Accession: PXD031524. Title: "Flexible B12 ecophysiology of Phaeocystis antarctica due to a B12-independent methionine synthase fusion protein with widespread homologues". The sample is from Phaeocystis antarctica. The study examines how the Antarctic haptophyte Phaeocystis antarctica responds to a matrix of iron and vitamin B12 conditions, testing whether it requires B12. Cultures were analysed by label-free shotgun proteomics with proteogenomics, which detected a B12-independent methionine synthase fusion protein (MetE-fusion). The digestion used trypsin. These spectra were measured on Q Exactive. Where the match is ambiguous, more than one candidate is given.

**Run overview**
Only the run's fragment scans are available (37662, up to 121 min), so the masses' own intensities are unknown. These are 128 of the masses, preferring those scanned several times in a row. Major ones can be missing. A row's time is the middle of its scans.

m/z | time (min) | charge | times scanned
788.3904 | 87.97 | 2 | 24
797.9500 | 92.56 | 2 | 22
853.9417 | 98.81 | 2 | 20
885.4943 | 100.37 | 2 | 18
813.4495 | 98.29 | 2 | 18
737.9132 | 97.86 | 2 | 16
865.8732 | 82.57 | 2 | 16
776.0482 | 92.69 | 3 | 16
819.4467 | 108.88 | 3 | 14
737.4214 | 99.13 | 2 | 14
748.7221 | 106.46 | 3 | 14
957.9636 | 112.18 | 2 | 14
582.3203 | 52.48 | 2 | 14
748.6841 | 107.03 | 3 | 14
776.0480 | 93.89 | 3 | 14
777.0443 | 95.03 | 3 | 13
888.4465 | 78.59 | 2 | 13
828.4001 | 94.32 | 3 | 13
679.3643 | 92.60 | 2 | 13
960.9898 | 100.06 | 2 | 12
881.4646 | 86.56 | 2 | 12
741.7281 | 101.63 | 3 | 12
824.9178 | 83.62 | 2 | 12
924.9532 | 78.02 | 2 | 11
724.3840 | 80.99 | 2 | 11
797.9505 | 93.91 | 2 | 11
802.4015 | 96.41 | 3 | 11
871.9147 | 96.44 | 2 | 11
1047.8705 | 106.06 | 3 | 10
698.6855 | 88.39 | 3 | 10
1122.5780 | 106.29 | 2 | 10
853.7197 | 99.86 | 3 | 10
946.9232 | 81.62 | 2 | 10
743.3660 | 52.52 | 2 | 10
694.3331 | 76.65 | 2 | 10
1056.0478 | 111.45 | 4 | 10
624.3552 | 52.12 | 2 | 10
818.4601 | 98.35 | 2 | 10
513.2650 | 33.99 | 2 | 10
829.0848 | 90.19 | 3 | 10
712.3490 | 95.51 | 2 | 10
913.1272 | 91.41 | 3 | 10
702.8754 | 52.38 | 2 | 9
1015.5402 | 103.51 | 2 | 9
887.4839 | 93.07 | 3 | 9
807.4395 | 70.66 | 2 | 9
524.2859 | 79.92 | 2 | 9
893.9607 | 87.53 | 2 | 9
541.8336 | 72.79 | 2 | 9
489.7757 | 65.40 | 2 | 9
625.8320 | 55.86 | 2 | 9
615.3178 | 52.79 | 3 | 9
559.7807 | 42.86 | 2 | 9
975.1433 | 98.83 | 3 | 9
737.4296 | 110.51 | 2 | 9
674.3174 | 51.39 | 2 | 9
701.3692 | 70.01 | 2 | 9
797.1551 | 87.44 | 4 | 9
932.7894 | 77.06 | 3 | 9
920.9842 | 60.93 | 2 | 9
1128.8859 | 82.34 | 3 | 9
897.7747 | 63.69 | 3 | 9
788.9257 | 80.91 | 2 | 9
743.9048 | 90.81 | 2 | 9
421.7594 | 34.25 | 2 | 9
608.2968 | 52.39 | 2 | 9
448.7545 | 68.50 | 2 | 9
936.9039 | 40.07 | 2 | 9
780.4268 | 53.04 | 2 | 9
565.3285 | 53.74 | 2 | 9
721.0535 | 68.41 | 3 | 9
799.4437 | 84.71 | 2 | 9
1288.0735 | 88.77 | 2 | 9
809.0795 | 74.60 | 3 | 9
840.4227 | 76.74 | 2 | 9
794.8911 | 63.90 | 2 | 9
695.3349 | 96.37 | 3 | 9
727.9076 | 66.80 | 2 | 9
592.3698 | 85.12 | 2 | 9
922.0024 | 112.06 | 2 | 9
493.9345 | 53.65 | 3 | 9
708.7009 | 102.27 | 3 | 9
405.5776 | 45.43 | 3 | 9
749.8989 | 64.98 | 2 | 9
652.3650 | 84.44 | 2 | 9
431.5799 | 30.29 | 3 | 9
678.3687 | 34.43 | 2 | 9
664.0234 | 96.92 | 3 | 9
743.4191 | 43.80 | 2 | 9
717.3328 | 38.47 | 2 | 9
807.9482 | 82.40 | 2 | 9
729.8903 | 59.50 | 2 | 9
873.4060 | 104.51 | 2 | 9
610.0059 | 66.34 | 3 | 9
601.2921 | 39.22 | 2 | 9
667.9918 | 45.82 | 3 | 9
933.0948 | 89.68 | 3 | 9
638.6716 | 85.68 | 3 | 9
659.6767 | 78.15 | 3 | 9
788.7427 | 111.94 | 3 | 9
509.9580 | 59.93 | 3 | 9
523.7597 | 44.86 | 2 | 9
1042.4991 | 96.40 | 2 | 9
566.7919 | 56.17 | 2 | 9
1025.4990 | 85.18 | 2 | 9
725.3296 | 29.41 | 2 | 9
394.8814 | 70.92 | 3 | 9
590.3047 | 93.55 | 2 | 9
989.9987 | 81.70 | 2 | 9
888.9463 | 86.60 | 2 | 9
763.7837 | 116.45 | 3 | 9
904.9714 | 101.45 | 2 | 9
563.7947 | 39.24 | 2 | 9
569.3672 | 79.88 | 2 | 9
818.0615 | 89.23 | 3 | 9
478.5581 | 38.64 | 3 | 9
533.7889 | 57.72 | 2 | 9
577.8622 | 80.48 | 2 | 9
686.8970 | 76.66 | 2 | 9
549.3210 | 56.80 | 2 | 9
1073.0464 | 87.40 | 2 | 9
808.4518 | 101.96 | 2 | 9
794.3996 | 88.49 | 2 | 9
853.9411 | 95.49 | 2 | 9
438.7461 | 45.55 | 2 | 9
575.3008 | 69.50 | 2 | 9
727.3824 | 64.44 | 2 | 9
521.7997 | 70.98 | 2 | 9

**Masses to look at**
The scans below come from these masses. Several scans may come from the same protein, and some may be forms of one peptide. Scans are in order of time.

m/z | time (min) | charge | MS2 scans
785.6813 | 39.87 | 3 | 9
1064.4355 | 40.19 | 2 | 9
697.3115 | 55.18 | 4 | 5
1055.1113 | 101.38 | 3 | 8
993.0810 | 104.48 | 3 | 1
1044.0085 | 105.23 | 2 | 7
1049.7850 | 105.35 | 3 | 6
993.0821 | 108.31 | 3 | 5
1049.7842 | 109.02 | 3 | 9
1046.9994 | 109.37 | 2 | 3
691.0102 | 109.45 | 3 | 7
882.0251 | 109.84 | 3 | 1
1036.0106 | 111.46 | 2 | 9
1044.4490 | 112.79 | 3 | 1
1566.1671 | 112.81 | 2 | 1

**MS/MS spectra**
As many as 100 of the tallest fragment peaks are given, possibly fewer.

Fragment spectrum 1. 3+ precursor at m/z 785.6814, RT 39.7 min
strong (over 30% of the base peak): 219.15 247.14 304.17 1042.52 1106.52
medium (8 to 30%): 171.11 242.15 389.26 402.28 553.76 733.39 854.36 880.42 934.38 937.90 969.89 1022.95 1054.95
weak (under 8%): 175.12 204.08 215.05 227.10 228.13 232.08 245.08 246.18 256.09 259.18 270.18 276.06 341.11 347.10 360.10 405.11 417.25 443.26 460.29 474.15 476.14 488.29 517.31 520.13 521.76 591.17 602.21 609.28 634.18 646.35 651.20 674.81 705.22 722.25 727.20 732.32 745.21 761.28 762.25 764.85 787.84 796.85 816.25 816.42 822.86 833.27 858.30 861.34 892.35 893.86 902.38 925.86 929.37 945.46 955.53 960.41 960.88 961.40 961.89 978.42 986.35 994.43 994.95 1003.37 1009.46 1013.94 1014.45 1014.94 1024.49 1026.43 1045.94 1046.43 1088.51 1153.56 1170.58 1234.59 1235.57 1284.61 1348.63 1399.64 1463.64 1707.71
Leading candidate: FVGLAC(cam)DEDNQPEM(ox)SEDRVK
Confidence: 99%
Competing matches: none close
Fragment assignments: y2 (246.18), y3 (402.28), y4 (517.31), y5 (646.35), y6 (733.39), y7 (880.42), y8 (1009.46), y9 (1106.52), y9++ (553.76), y11++ (674.81), y12 (1463.64), y12++ (732.32), y13++ (796.85), y14 (1707.71), y14++ (854.36), y15++ (934.38), y16++ (969.89), y17++ (1026.43), y18++ (1054.95), b2 (247.14), b3 (304.17), b4 (417.25), b5 (488.29), y7-CH4SO (816.42), y8-CH4SO (945.46), y9-CH4SO (1042.52), y9-H2O (1088.51), y9-CH4SO++ (521.76), y10-CH4SO (1170.58), y10-NH3++ (609.28), y11-CH4SO (1284.61), y12-CH4SO (1399.64), y13-CH4SO++ (764.85), y13-H2O++ (787.84), y15-CH4SO++ (902.38), y15-NH3++ (925.86), y16-CH4SO++ (937.90), y16-H2O++ (960.88), y18-CH4SO++ (1022.95), y18-H2O++ (1045.94), b18-H2O++ (1046.43), a2 (219.15), a4 (389.26), a5 (460.29), int. GL (171.11), int. AC(cam)-CO (204.08), int. PE (227.10), int. AC(cam) (232.08), int. GLA (242.15), int. DE (245.08), int. VGL (270.18), int. C(cam)D (276.06), int. AC(cam)D (347.10), int. DED (360.10), int. C(cam)DE (405.11), int. DEDN (474.15), int. AC(cam)DE (476.14), int. C(cam)DED (520.13)

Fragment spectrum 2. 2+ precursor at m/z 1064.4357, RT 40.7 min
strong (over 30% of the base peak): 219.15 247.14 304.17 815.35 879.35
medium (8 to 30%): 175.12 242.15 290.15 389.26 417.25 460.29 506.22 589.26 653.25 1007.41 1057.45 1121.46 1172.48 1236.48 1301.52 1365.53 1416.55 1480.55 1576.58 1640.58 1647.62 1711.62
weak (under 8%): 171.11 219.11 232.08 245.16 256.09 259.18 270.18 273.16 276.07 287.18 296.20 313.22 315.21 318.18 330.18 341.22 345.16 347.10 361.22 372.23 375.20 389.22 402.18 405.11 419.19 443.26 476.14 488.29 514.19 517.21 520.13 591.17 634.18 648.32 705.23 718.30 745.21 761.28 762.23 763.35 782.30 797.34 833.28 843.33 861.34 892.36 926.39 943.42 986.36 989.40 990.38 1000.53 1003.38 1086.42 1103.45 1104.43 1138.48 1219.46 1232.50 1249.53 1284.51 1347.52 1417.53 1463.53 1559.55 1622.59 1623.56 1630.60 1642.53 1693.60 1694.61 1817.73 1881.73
Relative to scan 1, the neutral mass is about 227.17 Da lighter. Recurring here: that scan's b2, b3, b4 and b5. Moved by the same mass: that scan's y3 to 175.12 (y1 here), y4 to 290.15 (y2 here), y5 to 419.19 (y3 here), y6 to 506.22 (y4 here), y7 to 653.25 (y5 here).
Leading candidate: FVGLAC(cam)DEDNQPEM(ox)SEDR
Confidence: 99%
Competing matches: none close
Fragment assignments: y1 (175.12), y2 (290.15), y3 (419.19), y4 (506.22), y5 (653.25), y6 (782.30), y7 (879.35), y10 (1236.48), y11 (1365.53), y12 (1480.55), y13 (1640.58), y14 (1711.62), y16 (1881.73), b2 (247.14), b3 (304.17), b4 (417.25), b5 (488.29), b6 (648.32), b7 (763.35), b9 (1007.41), b10 (1121.46), y5-CH4SO (589.26), y6-CH4SO (718.30), y7-CH4SO (815.35), y7-H2O (861.34), y8-CH4SO (943.42), y8-NH3 (990.38), y9-CH4SO (1057.45), y10-CH4SO (1172.48), y10-NH3 (1219.46), y11-CH4SO (1301.52), y11-H2O (1347.52), y12-CH4SO (1416.55), y12-NH3 (1463.53), y13-CH4SO (1576.58), y13-NH3 (1623.56), y14-CH4SO (1647.62), y14-H2O (1693.60), y14-NH3 (1694.61), y16-CH4SO (1817.73), b9-H2O (989.40), b10-H2O (1103.45), b10-NH3 (1104.43), b11-NH3 (1232.50), a2 (219.15), a4 (389.26), a5 (460.29), int. GL (171.11), int. AC(cam) (232.08), int. GLA (242.15), int. VGL (270.18), int. C(cam)D (276.07), int. VGLA (341.22), int. LAC(cam) (345.16), int. AC(cam)D (347.10), int. GLAC(cam) (402.18), int. C(cam)DE (405.11), int. AC(cam)DE (476.14), int. C(cam)DED (520.13)

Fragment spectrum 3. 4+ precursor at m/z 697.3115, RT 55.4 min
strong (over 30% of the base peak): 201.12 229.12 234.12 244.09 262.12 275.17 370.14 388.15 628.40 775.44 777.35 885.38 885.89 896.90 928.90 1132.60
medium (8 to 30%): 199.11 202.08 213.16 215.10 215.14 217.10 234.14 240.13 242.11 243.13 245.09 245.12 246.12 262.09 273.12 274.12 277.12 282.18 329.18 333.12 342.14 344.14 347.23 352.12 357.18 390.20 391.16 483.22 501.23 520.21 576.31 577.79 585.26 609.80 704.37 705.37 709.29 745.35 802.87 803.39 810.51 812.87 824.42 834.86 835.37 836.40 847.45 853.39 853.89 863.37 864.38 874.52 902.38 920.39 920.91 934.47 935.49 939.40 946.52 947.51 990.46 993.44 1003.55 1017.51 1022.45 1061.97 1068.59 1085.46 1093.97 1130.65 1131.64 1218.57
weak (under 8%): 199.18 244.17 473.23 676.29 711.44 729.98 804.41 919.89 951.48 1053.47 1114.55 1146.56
Leading candidate: GSGADIVGSWSTDGYDHM(ox)ESK(me)SVDGAK
Confidence: 50%
Competing matches: GSGADIVGSWSTDGYDHM(ox)E(me)SKSVDGAK - 35%
The site of the modification is ambiguous.
Fragment assignments, taking the likeliest candidate: y3 (275.17), y4 (390.20), y6 (576.31), y9 (934.47), y11 (1218.57), y11++ (609.80), y14++ (777.35), y15++ (834.86), y16++ (885.38), y17++ (928.90), y20++ (1093.97), b3 (202.08), b4 (273.12), b5 (388.15), b6 (501.23), y2-NH3 (201.12), y10-CH4SO (1017.51), y11-CH4SO++ (577.79), y14-CH4SO++ (745.35), y15-CH4SO++ (802.87), y16-CH4SO++ (853.39), y17-CH4SO++ (896.90), y17-H2O++ (919.89), y17-NH3++ (920.39), y20-CH4SO++ (1061.97), y20-NH3++ (1085.46), b5-H2O (370.14), b6-H2O (483.22), a4 (245.12), a6 (473.23), int. GAD (244.09), int. GADI (357.18), y16-CH4SO++ 13C (853.89)

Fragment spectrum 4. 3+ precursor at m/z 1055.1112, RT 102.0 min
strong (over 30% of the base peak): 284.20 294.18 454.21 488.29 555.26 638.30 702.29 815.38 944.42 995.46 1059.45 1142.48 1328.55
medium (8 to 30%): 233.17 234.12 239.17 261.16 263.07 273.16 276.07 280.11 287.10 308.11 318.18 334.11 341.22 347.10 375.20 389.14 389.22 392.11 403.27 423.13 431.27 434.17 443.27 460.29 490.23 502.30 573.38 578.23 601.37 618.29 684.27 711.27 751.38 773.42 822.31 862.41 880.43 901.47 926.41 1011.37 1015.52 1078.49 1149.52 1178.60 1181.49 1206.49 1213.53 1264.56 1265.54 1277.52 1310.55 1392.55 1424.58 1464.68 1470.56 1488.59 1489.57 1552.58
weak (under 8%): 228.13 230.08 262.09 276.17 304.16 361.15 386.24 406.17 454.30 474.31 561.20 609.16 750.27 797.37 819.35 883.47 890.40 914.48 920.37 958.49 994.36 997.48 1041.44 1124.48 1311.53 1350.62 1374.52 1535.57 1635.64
Leading candidate: VAIFGLGDQGGYGDNFC(cam)DAM(ox)DELM(ox)TC(cam)FK
Confidence: 99%
Competing matches: none close
Fragment assignments: y2 (294.18), y3 (454.21), y4 (555.26), y5 (702.29), y6 (815.38), y7 (944.42), y8 (1059.45), y9 (1206.49), y10 (1277.52), y11 (1392.55), y12 (1552.58), b3 (284.20), b4 (431.27), b5 (488.29), b6 (601.37), b8 (773.42), b9 (901.47), b11 (1015.52), b15 (1464.68), y2-H2O (276.17), y5-CH4SO (638.30), y6-CH4SO (751.38), y6-H2O (797.37), y7-CH4SO (880.43), y7-H2O (926.41), y8-H2O (1041.44), y9-CH4SO (1142.48), y10-CH4SO (1213.53), y11-CH4SO (1328.55), y13-CH4SO (1635.64), y26-NH3++ (1488.59), b9-H2O (883.47), a4 (403.27), a5 (460.29), a6 (573.38), int. GLG (228.13), int. DN (230.08), int. IF-CO (233.17), int. IF (261.16), int. TC(cam) (262.09), int. M(ox)D (263.07), int. C(cam)D (276.07), int. FC(cam)-CO (280.11), int. GDN (287.10), int. FC(cam) (308.11), int. IFG (318.18), int. DAM(ox) (334.11), int. C(cam)DA (347.10), int. FGLG (375.20), int. AIFG (389.22), int. M(ox)DE (392.11), int. QGGY (406.17), int. FC(cam)D (423.13), int. GDNF (434.17)

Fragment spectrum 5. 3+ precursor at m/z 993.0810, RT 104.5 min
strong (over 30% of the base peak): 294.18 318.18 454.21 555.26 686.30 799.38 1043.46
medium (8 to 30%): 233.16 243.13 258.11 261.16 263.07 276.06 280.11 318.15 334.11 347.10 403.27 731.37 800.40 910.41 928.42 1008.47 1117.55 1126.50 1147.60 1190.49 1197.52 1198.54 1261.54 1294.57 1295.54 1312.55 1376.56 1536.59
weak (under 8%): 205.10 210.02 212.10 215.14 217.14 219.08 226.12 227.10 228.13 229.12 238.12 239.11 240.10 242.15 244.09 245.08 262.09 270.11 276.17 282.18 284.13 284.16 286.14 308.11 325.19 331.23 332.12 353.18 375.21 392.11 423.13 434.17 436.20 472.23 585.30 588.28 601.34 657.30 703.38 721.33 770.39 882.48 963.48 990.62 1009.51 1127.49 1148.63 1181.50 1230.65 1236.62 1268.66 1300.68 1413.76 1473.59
Against scan 4, this peptide measures about 186.09 Da lighter. Shared peaks include scan 4's y2, y3 and y4.
Leading candidate: IFGLGDQGGYGDNFC(cam)DAM(ox)DELMTC(cam)FK
Confidence: 99%
Competing matches: none close
Fragment assignments: y2 (294.18), y3 (454.21), y4 (555.26), y5 (686.30), y6 (799.38), y7 (928.42), y8 (1043.46), y9 (1190.49), y10 (1261.54), y11 (1376.56), y12 (1536.59), b2 (261.16), b3 (318.18), b7 (731.37), b10 (1008.47), b13 (1294.57), y2-H2O (276.17), y3-H2O (436.20), y7-H2O (910.41), y11-CH4SO (1312.55), b6-H2O (585.30), b8-H2O (770.39), a2 (233.16), int. FG (205.10), int. EL-CO (215.14), int. AM(ox) (219.08), int. GLG (228.13), int. EL (243.13), int. DQ (244.09), int. DE (245.08), int. TC(cam) (262.09), int. M(ox)D (263.07), int. C(cam)D (276.06), int. FC(cam)-CO (280.11), int. LGD (286.14), int. FC(cam) (308.11), int. DAM(ox) (334.11), int. C(cam)DA (347.10), int. FGLG (375.21), int. M(ox)DE (392.11), int. FC(cam)D (423.13), int. GDNF (434.17)

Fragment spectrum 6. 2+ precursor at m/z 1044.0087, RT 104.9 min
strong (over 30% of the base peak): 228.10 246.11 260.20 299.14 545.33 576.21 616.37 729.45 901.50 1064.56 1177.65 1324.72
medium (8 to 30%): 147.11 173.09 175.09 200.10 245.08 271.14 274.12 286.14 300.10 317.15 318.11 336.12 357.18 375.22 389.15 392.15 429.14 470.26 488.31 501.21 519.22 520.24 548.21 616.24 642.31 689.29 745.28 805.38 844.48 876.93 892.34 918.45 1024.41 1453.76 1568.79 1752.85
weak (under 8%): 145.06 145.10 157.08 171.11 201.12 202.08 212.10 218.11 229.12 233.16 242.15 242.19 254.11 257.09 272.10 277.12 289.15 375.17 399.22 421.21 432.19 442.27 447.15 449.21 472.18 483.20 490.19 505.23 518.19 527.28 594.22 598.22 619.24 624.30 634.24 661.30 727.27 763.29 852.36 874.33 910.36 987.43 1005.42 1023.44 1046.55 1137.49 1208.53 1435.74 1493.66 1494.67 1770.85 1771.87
Leading candidate: SGTAW(ox)DEFIYGDLAGLDLK
Confidence: 90%
Competing matches: none close
Fragment assignments: y1 (147.11), y2 (260.20), y3 (375.22), y4 (488.31), y5 (545.33), y6 (616.37), y7 (729.45), y8 (844.48), y9 (901.50), y10 (1064.56), y11 (1177.65), y12 (1324.72), y13 (1453.76), y14 (1568.79), y15 (1770.85), b2 (145.06), b3 (246.11), b4 (317.15), b5 (519.22), b6 (634.24), b7 (763.29), b8 (910.36), b9 (1023.44), y2-H2O (242.19), y10-H2O (1046.55), y13-H2O (1435.74), y15-H2O (1752.85), y15-H2O++ (876.93), b3-H2O (228.10), b4-H2O (299.14), b5-H2O (501.21), b6-H2O (616.24), b7-H2O (745.28), b8-H2O (892.34), a3 (218.11), a4 (289.15), int. TA-CO (145.10), int. GL (171.11), int. TA (173.09), int. DL-CO (201.12), int. DL (229.12), int. LAG (242.15), int. DE (245.08), int. AW(ox) (274.12), int. EF (277.12), int. GDL (286.14), int. W(ox)D (318.11), int. YGD (336.12), int. TAW(ox) (375.17), int. AW(ox)D (389.15), int. DEF (392.15), int. GLDL (399.22), int. W(ox)DE-H2O (429.14), int. GTAW(ox) (432.19), int. W(ox)DE (447.15), int. DEFI (505.23), int. AW(ox)DE (518.19), int. W(ox)DEF (594.22)

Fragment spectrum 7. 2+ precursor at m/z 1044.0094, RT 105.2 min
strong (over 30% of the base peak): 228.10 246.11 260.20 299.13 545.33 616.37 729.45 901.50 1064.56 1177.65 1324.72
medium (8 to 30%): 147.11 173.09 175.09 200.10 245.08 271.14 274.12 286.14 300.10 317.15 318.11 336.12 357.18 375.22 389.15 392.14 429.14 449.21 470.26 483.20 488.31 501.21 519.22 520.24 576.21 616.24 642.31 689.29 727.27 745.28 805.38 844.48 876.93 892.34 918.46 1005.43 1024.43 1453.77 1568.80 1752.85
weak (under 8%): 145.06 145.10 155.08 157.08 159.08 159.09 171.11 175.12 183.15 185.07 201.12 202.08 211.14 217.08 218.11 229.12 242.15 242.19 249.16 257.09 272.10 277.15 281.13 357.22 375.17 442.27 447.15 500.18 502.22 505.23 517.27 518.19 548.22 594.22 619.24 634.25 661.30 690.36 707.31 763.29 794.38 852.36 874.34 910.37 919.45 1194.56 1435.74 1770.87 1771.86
Same precursor as scan 6 and at about the same time. Recurring here: that scan's y8, y9, y10, y11, y12, y13, y14 and y15.
Leading candidate: SGTAW(ox)DEFIYGDLAGLDLK
Confidence: 90%
Competing matches: none close
Fragment assignments: y1 (147.11), y2 (260.20), y3 (375.22), y4 (488.31), y5 (545.33), y6 (616.37), y7 (729.45), y8 (844.48), y9 (901.50), y10 (1064.56), y11 (1177.65), y12 (1324.72), y13 (1453.77), y14 (1568.80), y15 (1770.87), b2 (145.06), b3 (246.11), b4 (317.15), b5 (519.22), b6 (634.25), b7 (763.29), b8 (910.37), y2-H2O (242.19), y3-H2O (357.22), y13-H2O (1435.74), y15-H2O (1752.85), y15-H2O++ (876.93), b3-H2O (228.10), b4-H2O (299.13), b5-H2O (501.21), b6-H2O (616.24), b7-H2O (745.28), b8-H2O (892.34), b9-H2O (1005.43), a3 (218.11), int. TA-CO (145.10), int. TA-H2O (155.08), int. GT (159.08), int. GL (171.11), int. TA (173.09), int. DL-CO (201.12), int. DE-CO (217.08), int. DL (229.12), int. LAG (242.15), int. DE (245.08), int. IY-CO (249.16), int. AW(ox) (274.12), int. IY (277.15), int. GDL (286.14), int. W(ox)D (318.11), int. YGD (336.12), int. GDLA (357.18), int. TAW(ox) (375.17), int. AW(ox)D (389.15), int. DEF (392.14), int. W(ox)DE-H2O (429.14), int. W(ox)DE (447.15), int. IYGD (449.21), int. AW(ox)DE (518.19), int. W(ox)DEF (594.22), imm(W) (159.09), y15 13C (1771.86)

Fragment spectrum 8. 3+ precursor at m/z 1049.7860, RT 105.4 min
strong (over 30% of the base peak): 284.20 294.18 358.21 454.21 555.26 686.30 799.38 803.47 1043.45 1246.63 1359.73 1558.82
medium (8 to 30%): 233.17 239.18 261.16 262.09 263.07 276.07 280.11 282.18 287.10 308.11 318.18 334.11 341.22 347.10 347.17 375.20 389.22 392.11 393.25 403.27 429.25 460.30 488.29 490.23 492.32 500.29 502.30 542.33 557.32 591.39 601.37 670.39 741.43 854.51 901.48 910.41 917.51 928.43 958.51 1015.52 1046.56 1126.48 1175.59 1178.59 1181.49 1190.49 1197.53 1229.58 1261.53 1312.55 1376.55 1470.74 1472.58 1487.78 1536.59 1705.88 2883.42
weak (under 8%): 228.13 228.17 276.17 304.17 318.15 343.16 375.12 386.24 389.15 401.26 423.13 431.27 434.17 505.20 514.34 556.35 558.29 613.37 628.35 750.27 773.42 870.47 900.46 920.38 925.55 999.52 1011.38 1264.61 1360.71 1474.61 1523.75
Compared with scan 4, this peptide measures about 15.98 Da lighter. Shared peaks include that scan's b5, b6, b8, b9, b11, y2, y3 and y4. Moved by the same mass: scan 4's y7 to 928.43, y8 to 1043.45, y9 to 1190.49, y10 to 1261.53, y11 to 1376.55.
Leading candidate: VAIFGLGDQGGYGDNFC(cam)DAM(ox)DELMTC(cam)FK
Confidence: 99%
Competing matches: none close
Fragment assignments: y2 (294.18), y3 (454.21), y4 (555.26), y5 (686.30), y6 (799.38), y7 (928.43), y8 (1043.45), y9 (1190.49), y10 (1261.53), y11 (1376.55), y12 (1536.59), b3 (284.20), b4 (431.27), b5 (488.29), b6 (601.37), b8 (773.42), b9 (901.48), b10 (958.51), b11 (1015.52), b12 (1178.59), y2-H2O (276.17), y7-H2O (910.41), y10-CH4SO (1197.53), y11-CH4SO (1312.55), y12-CH4SO (1472.58), a4 (403.27), int. GLG (228.13), int. GDN (287.10), int. IFG (318.18), int. DAM(ox) (334.11), int. GLGD (343.16), int. C(cam)DA (347.10), int. FGLG (375.20), int. AIFG (389.22), int. M(ox)DE (392.11), int. FC(cam)D (423.13), int. GDNF (434.17), int. M(ox)DEL (505.20)

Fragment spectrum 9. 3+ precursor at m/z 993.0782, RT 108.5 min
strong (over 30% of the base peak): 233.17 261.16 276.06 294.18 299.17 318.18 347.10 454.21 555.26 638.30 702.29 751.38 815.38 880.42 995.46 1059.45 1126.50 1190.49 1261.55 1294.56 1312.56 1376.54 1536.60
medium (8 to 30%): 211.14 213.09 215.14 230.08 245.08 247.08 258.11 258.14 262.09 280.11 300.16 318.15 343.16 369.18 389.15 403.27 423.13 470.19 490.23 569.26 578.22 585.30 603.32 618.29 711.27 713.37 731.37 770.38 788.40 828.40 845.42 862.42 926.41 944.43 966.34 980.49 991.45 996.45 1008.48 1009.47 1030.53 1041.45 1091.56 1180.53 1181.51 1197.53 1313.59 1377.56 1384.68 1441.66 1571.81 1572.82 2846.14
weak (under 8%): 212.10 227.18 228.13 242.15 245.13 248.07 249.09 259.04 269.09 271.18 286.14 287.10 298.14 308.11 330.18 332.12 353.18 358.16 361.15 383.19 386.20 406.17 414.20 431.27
Same precursor as scan 5, but 4 min later. A modification may sit on another residue here, which would move the fragments between the two sites. Shared peaks include scan 5's b13, y2, y3, y4, y9, y10, y11 and y12.
Leading candidate: IFGLGDQGGYGDNFC(cam)DAMDELM(ox)TC(cam)FK
Confidence: 99%
Competing matches: none close
Fragment assignments: y2 (294.18), y3 (454.21), y4 (555.26), y5 (702.29), y6 (815.38), y7 (944.43), y8 (1059.45), y9 (1190.49), y10 (1261.55), y11 (1376.54), y12 (1536.60), b2 (261.16), b3 (318.18), b4 (431.27), b6 (603.32), b7 (731.37), b8 (788.40), b9 (845.42), b10 (1008.48), b12 (1180.53), b13 (1294.56), b14 (1441.66), y5-CH4SO (638.30), y6-CH4SO (751.38), y7-CH4SO (880.42), y7-H2O (926.41), y8-H2O (1041.45), y9-CH4SO (1126.50), y10-CH4SO (1197.53), y11-CH4SO (1312.56), y25-H2O (2846.14), b6-H2O (585.30), b7-H2O (713.37), b8-H2O (770.38), b9-NH3 (828.40), b10-NH3 (991.45), a2 (233.17), a4 (403.27), a10 (980.49), int. GLG (228.13), int. DN (230.08), int. DE (245.08), int. MD (247.08), int. C(cam)D-CO (248.07), int. M(ox)T (249.09), int. TC(cam) (262.09), int. C(cam)D (276.06), int. FC(cam)-CO (280.11), int. LGD (286.14), int. GDN (287.10), int. FC(cam) (308.11), int. GLGD (343.16), int. C(cam)DA (347.10), int. DEL (358.16), int. LGDQ (414.20), int. FC(cam)D (423.13)

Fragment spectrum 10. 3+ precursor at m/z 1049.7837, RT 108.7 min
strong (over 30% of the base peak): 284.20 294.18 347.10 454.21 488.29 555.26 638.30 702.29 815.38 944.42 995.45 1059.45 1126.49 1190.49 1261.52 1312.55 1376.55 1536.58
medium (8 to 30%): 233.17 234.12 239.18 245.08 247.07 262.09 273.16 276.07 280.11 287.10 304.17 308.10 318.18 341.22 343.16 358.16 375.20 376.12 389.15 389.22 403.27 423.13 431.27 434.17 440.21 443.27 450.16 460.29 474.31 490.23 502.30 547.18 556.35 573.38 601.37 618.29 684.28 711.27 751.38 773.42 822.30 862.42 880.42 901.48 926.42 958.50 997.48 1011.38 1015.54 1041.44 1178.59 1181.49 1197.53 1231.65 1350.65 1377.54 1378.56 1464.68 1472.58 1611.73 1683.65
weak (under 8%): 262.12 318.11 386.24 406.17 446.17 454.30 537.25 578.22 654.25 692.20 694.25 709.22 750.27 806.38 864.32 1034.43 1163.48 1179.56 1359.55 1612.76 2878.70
The same precursor as scan 8, but 3 min later. A modification may sit on another residue here, which would move the fragments between the two sites. Shared peaks include that scan's b12, y2, y3, y4, y9, y10, y11 and y12.
Leading candidate: VAIFGLGDQGGYGDNFC(cam)DAMDELM(ox)TC(cam)FK
Confidence: 99%
Competing matches: none close
Fragment assignments: y2 (294.18), y3 (454.21), y4 (555.26), y5 (702.29), y6 (815.38), y7 (944.42), y8 (1059.45), y9 (1190.49), y10 (1261.52), y11 (1376.55), y12 (1536.58), y13 (1683.65), b3 (284.20), b4 (431.27), b5 (488.29), b6 (601.37), b8 (773.42), b9 (901.48), b10 (958.50), b12 (1178.59), b14 (1350.65), b15 (1464.68), b16 (1611.73), y4-H2O (537.25), y5-CH4SO (638.30), y5-H2O (684.28), y6-CH4SO (751.38), y7-CH4SO (880.42), y7-H2O (926.42), y8-CH4SO (995.45), y8-H2O (1041.44), y9-CH4SO (1126.49), y10-CH4SO (1197.53), y11-CH4SO (1312.55), y12-CH4SO (1472.58), a4 (403.27), a5 (460.29), a6 (573.38), int. NF-CO (234.12), int. DE (245.08), int. MD (247.07), int. TC(cam) (262.09), int. NF (262.12), int. C(cam)D (276.07), int. FC(cam)-CO (280.11), int. GDN (287.10), int. FC(cam) (308.10), int. DAM (318.11), int. IFG (318.18), int. GLGD (343.16), int. C(cam)DA (347.10), int. DEL (358.16), int. FGLG (375.20), int. MDE (376.12), int. AIFG (389.22), int. QGGY (406.17), int. FC(cam)D (423.13), int. GDNF (434.17), int. YGDN (450.16)

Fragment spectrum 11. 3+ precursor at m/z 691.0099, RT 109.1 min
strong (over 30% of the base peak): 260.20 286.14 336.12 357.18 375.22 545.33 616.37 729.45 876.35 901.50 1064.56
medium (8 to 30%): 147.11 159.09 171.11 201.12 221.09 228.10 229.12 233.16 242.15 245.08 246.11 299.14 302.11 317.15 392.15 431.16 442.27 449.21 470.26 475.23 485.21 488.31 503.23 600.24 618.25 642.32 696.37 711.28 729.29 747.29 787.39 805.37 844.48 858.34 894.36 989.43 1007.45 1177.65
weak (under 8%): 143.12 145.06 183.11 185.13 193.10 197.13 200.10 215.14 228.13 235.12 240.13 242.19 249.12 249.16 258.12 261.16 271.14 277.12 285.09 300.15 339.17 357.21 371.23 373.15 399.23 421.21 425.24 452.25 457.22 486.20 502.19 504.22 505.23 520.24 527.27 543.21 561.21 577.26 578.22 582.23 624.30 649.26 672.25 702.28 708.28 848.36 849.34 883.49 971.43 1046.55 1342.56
Against scan 6, this peptide measures about 15.99 Da lighter. The peaks in common include scan 6's y4, y5, y6, y7, y8, y9, y10 and y11. Shifted by that mass: that scan's b5 to 503.23, b6 to 618.25, b7 to 747.29, b8 to 894.36, b9 to 1007.45.
Leading candidate: SGTAWDEFIYGDLAGLDLK
Confidence: 99%
Competing matches: none close
Fragment assignments: y1 (147.11), y2 (260.20), y3 (375.22), y4 (488.31), y5 (545.33), y6 (616.37), y7 (729.45), y8 (844.48), y9 (901.50), y10 (1064.56), y11 (1177.65), b2 (145.06), b3 (246.11), b4 (317.15), b5 (503.23), b6 (618.25), b7 (747.29), b8 (894.36), b9 (1007.45), b12 (1342.56), y2-H2O (242.19), y3-H2O (357.21), y9-H2O (883.49), y10-H2O (1046.55), b3-H2O (228.10), b4-H2O (299.14), b5-H2O (485.21), b6-H2O (600.24), b7-H2O (729.29), b8-H2O (876.35), b9-H2O (989.43), a5 (475.23), int. GL-CO (143.12), int. GL (171.11), int. LA (185.13), int. YG-CO (193.10), int. DL-CO (201.12), int. YG (221.09), int. DL (229.12), int. FI-CO (233.16), int. LAG (242.15), int. DE (245.08), int. EF-CO (249.12), int. AW (258.12), int. FI (261.16), int. EF (277.12), int. GDL (286.14), int. DLA (300.15), int. WD (302.11), int. YGD (336.12), int. GDLA (357.18), int. AWD (373.15), int. DEF (392.15), int. GLDL (399.23), int. WDE (431.16), int. IYGD (449.21), int. DEFI (505.23), imm(W) (159.09)

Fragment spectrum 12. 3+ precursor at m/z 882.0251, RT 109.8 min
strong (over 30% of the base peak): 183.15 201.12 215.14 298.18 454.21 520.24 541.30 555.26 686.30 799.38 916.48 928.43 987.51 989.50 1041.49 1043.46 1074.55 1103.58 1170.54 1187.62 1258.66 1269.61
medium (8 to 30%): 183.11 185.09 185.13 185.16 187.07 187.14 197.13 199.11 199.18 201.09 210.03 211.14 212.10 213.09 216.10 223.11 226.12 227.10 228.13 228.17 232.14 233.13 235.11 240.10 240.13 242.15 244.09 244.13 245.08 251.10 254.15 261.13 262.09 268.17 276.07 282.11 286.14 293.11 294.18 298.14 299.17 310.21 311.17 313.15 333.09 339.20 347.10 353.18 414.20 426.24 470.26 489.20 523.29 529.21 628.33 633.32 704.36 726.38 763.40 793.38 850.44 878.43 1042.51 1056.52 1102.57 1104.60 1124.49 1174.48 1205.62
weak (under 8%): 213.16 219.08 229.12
Against scan 9, this peptide measures about 333.16 Da lighter. The peaks in common include scan 9's y2, y3 and y4.
Leading candidate: LGDQGGYGDNFC(cam)DAMDELMTC(cam)FK
Confidence: 90%
Competing matches: none close
Fragment assignments: y2 (294.18), y3 (454.21), y4 (555.26), y5 (686.30), y6 (799.38), y7 (928.43), y8 (1043.46), y9 (1174.48), b3 (286.14), b4 (414.20)

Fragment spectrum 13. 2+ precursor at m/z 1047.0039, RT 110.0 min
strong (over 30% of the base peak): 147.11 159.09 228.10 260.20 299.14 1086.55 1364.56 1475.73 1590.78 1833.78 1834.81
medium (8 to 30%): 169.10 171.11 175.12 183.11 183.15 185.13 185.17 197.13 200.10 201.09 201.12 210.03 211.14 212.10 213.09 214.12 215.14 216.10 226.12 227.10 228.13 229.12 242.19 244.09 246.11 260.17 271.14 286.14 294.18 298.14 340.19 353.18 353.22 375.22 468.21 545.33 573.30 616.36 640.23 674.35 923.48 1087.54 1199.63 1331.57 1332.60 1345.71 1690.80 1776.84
Relative to scan 11, this peptide measures about 21.99 Da heavier. Shared peaks include scan 11's b3, y1, y2, y3, y5 and y6. Shifted by that mass: scan 11's b12 to 1364.56, y9 to 923.48, y10 to 1086.55, y11 to 1199.63.
Leading candidate: SGTAWDEFIYGDLAGLDLK + a sodium ion in place of a proton (+21.982 Da) (site open)
Confidence: 90%
Competing matches: none close
Fragment assignments: y1 (147.11), y2 (260.20), y3 (375.22), y5 (545.33), y6 (616.36), y9 (923.48), y10 (1086.55), y11 (1199.63), y13 (1475.73), y14 (1590.78), y15 (1776.84), b3 (246.11), b12 (1364.56), b17 (1833.78), y2-H2O (242.19), b3-H2O (228.10), b4-H2O (299.14), int. GL (171.11), int. LA (185.13), int. LD-CO (201.12), int. LD (229.12), int. GLD (286.14), imm(W) (159.09)

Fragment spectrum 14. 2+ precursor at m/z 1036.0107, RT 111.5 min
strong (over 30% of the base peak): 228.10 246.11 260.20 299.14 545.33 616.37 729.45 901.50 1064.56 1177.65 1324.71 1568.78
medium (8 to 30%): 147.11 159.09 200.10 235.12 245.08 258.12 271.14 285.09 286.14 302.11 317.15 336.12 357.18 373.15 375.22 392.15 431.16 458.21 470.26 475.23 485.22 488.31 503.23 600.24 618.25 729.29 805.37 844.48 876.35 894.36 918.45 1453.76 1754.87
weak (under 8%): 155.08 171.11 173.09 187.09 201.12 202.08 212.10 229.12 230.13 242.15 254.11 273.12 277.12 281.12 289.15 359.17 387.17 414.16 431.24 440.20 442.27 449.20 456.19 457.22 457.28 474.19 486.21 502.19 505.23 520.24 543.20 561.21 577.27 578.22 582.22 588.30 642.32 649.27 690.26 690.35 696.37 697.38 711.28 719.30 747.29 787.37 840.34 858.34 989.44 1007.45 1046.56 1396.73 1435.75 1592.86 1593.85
Same neutral mass as scan 11, at another charge, but 2 min later. Shared peaks include that scan's y4, y5, y6, y7, y8, y9, y10 and y11.
Leading candidate: SGTAWDEFIYGDLAGLDLK
Confidence: 99%
Competing matches: none close
Fragment assignments: y1 (147.11), y2 (260.20), y3 (375.22), y4 (488.31), y5 (545.33), y6 (616.37), y7 (729.45), y8 (844.48), y9 (901.50), y10 (1064.56), y11 (1177.65), y12 (1324.71), y13 (1453.76), y14 (1568.78), y15 (1754.87), b3 (246.11), b4 (317.15), b5 (503.23), b6 (618.25), b7 (747.29), b8 (894.36), b9 (1007.45), y10-H2O (1046.56), y13-H2O (1435.75), b3-H2O (228.10), b4-H2O (299.14), b5-H2O (485.22), b6-H2O (600.24), b7-H2O (729.29), b8-H2O (876.35), b9-H2O (989.44), a4 (289.15), a5 (475.23), a7 (719.30), int. TA-H2O (155.08), int. GL (171.11), int. TA (173.09), int. DL-CO (201.12), int. DL (229.12), int. AW-CO (230.13), int. LAG (242.15), int. DE (245.08), int. AW (258.12), int. EF (277.12), int. GDL (286.14), int. WD (302.11), int. YGD (336.12), int. GDLA (357.18), int. TAW (359.17), int. AWD (373.15), int. DEF (392.15), int. WDE (431.16), int. IYGD (449.20), int. AWDE (502.19), int. DEFI (505.23), imm(W) (159.09)

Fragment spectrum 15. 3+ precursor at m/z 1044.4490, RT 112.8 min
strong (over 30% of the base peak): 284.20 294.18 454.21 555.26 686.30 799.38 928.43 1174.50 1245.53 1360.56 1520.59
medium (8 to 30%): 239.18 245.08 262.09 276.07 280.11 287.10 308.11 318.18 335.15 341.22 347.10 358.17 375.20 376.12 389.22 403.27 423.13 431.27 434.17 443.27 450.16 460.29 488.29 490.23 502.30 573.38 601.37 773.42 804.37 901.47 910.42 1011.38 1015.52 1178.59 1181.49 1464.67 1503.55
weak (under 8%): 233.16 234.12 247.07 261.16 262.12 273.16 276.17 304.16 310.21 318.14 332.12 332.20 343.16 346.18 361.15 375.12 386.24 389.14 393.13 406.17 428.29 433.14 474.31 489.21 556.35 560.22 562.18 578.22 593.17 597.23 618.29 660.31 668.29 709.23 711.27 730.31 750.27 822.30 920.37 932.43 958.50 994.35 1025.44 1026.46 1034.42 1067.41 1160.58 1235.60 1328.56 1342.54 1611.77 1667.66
Compared with scan 10, this peptide measures about 16.00 Da lighter. The peaks in common include scan 10's b8, b9, b10, b12, b15, y2, y3 and y4. Moved by the same mass: scan 10's y5 to 686.30, y6 to 799.38, y7 to 928.43, y9 to 1174.50, y10 to 1245.53.
Leading candidate: VAIFGLGDQGGYGDNFC(cam)DAMDELMTC(cam)FK
Confidence: 99%
Competing matches: none close
Fragment assignments: y2 (294.18), y3 (454.21), y4 (555.26), y5 (686.30), y6 (799.38), y7 (928.43), y9 (1174.50), y10 (1245.53), y11 (1360.56), y12 (1520.59), y13 (1667.66), b3 (284.20), b4 (431.27), b5 (488.29), b6 (601.37), b8 (773.42), b9 (901.47), b10 (958.50), b11 (1015.52), b12 (1178.59), b13 (1235.60), b15 (1464.67), y2-H2O (276.17), y5-H2O (668.29), y7-H2O (910.42), y8-H2O (1025.44), y11-H2O (1342.54), y12-NH3 (1503.55), b12-H2O (1160.58), a4 (403.27), a5 (460.29), a6 (573.38), int. IF-CO (233.16), int. NF-CO (234.12), int. DE (245.08), int. MD (247.07), int. IF (261.16), int. TC(cam) (262.09), int. NF (262.12), int. C(cam)D (276.07), int. FC(cam)-CO (280.11), int. GDN (287.10), int. FC(cam) (308.11), int. IFG (318.18), int. AIF (332.20), int. GLGD (343.16), int. LMT (346.18), int. C(cam)DA (347.10), int. MTC(cam)-H2O (375.12), int. FGLG (375.20), int. MDE (376.12), int. AIFG (389.22), int. MTC(cam) (393.13), int. QGGY (406.17), int. FC(cam)D (423.13), int. DAMD (433.14), int. GDNF (434.17), int. YGDN (450.16)

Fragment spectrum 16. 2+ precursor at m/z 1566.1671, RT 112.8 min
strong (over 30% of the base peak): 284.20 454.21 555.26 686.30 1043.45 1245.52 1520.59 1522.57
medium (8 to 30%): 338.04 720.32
Same neutral mass as scan 15, at another charge and at about the same time. Recurring here: scan 15's b3, y3, y4, y5 and y12.
Leading candidate: VAIFGLGDQGGYGDNFC(cam)DAMDELMTC(cam)FK
Confidence: 90%
Competing matches: none close
Fragment assignments: y3 (454.21), y4 (555.26), y5 (686.30), y8 (1043.45), y12 (1520.59), b3 (284.20)

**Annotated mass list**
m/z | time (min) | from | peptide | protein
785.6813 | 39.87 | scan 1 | FVGLAC(cam)DEDNQPEM(ox)SEDRVK | Flavodoxin-like domain-containing protein (A0A6T7TZC0)
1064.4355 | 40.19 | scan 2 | FVGLAC(cam)DEDNQPEM(ox)SEDR | Flavodoxin-like domain-containing protein (A0A6T7TZC0)
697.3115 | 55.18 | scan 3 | GSGADIVGSWSTDGYDHM(ox)ESK(me)SVDGAK (site uncertain) | Flavodoxin-like domain-containing protein (A0A6T7TZC0)
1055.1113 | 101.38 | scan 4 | VAIFGLGDQGGYGDNFC(cam)DAM(ox)DELM(ox)TC(cam)FK | Flavodoxin-like domain-containing protein (A0A6T7TZC0)
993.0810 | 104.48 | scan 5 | IFGLGDQGGYGDNFC(cam)DAM(ox)DELMTC(cam)FK | Flavodoxin-like domain-containing protein (A0A6T7TZC0)
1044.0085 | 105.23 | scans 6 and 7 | SGTAW(ox)DEFIYGDLAGLDLK | Flavodoxin-like domain-containing protein (A0A6T7TZC0)
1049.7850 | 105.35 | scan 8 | VAIFGLGDQGGYGDNFC(cam)DAM(ox)DELMTC(cam)FK | Flavodoxin-like domain-containing protein (A0A6T7TZC0)
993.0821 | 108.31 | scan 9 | IFGLGDQGGYGDNFC(cam)DAMDELM(ox)TC(cam)FK | Flavodoxin-like domain-containing protein (A0A6T7TZC0)
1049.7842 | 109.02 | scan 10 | VAIFGLGDQGGYGDNFC(cam)DAMDELM(ox)TC(cam)FK | Flavodoxin-like domain-containing protein (A0A6T7TZC0)
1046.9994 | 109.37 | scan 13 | SGTAWDEFIYGDLAGLDLK + a sodium ion in place of a proton (+21.982 Da) (site open) | Flavodoxin-like domain-containing protein (A0A6T7TZC0)
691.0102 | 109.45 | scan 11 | SGTAWDEFIYGDLAGLDLK | Flavodoxin-like domain-containing protein (A0A6T7TZC0)
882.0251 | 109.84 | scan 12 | LGDQGGYGDNFC(cam)DAMDELMTC(cam)FK | Flavodoxin-like domain-containing protein (A0A6T7TZC0)
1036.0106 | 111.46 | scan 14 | SGTAWDEFIYGDLAGLDLK | Flavodoxin-like domain-containing protein (A0A6T7TZC0)
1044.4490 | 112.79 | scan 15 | VAIFGLGDQGGYGDNFC(cam)DAMDELMTC(cam)FK | Flavodoxin-like domain-containing protein (A0A6T7TZC0)
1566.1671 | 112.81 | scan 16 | VAIFGLGDQGGYGDNFC(cam)DAMDELMTC(cam)FK | Flavodoxin-like domain-containing protein (A0A6T7TZC0)

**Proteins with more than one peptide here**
- Scans 1, 2, 3, 4, 5, 6, 7, 8, 9, 10, 11, 12, 13, 14, 15 and 16: 7 peptides of Flavodoxin-like domain-containing protein (PANT1444_LOCUS19329, A0A6T7TZC0). These scans cover residues 95-113 and 117-191 of its 204 residues.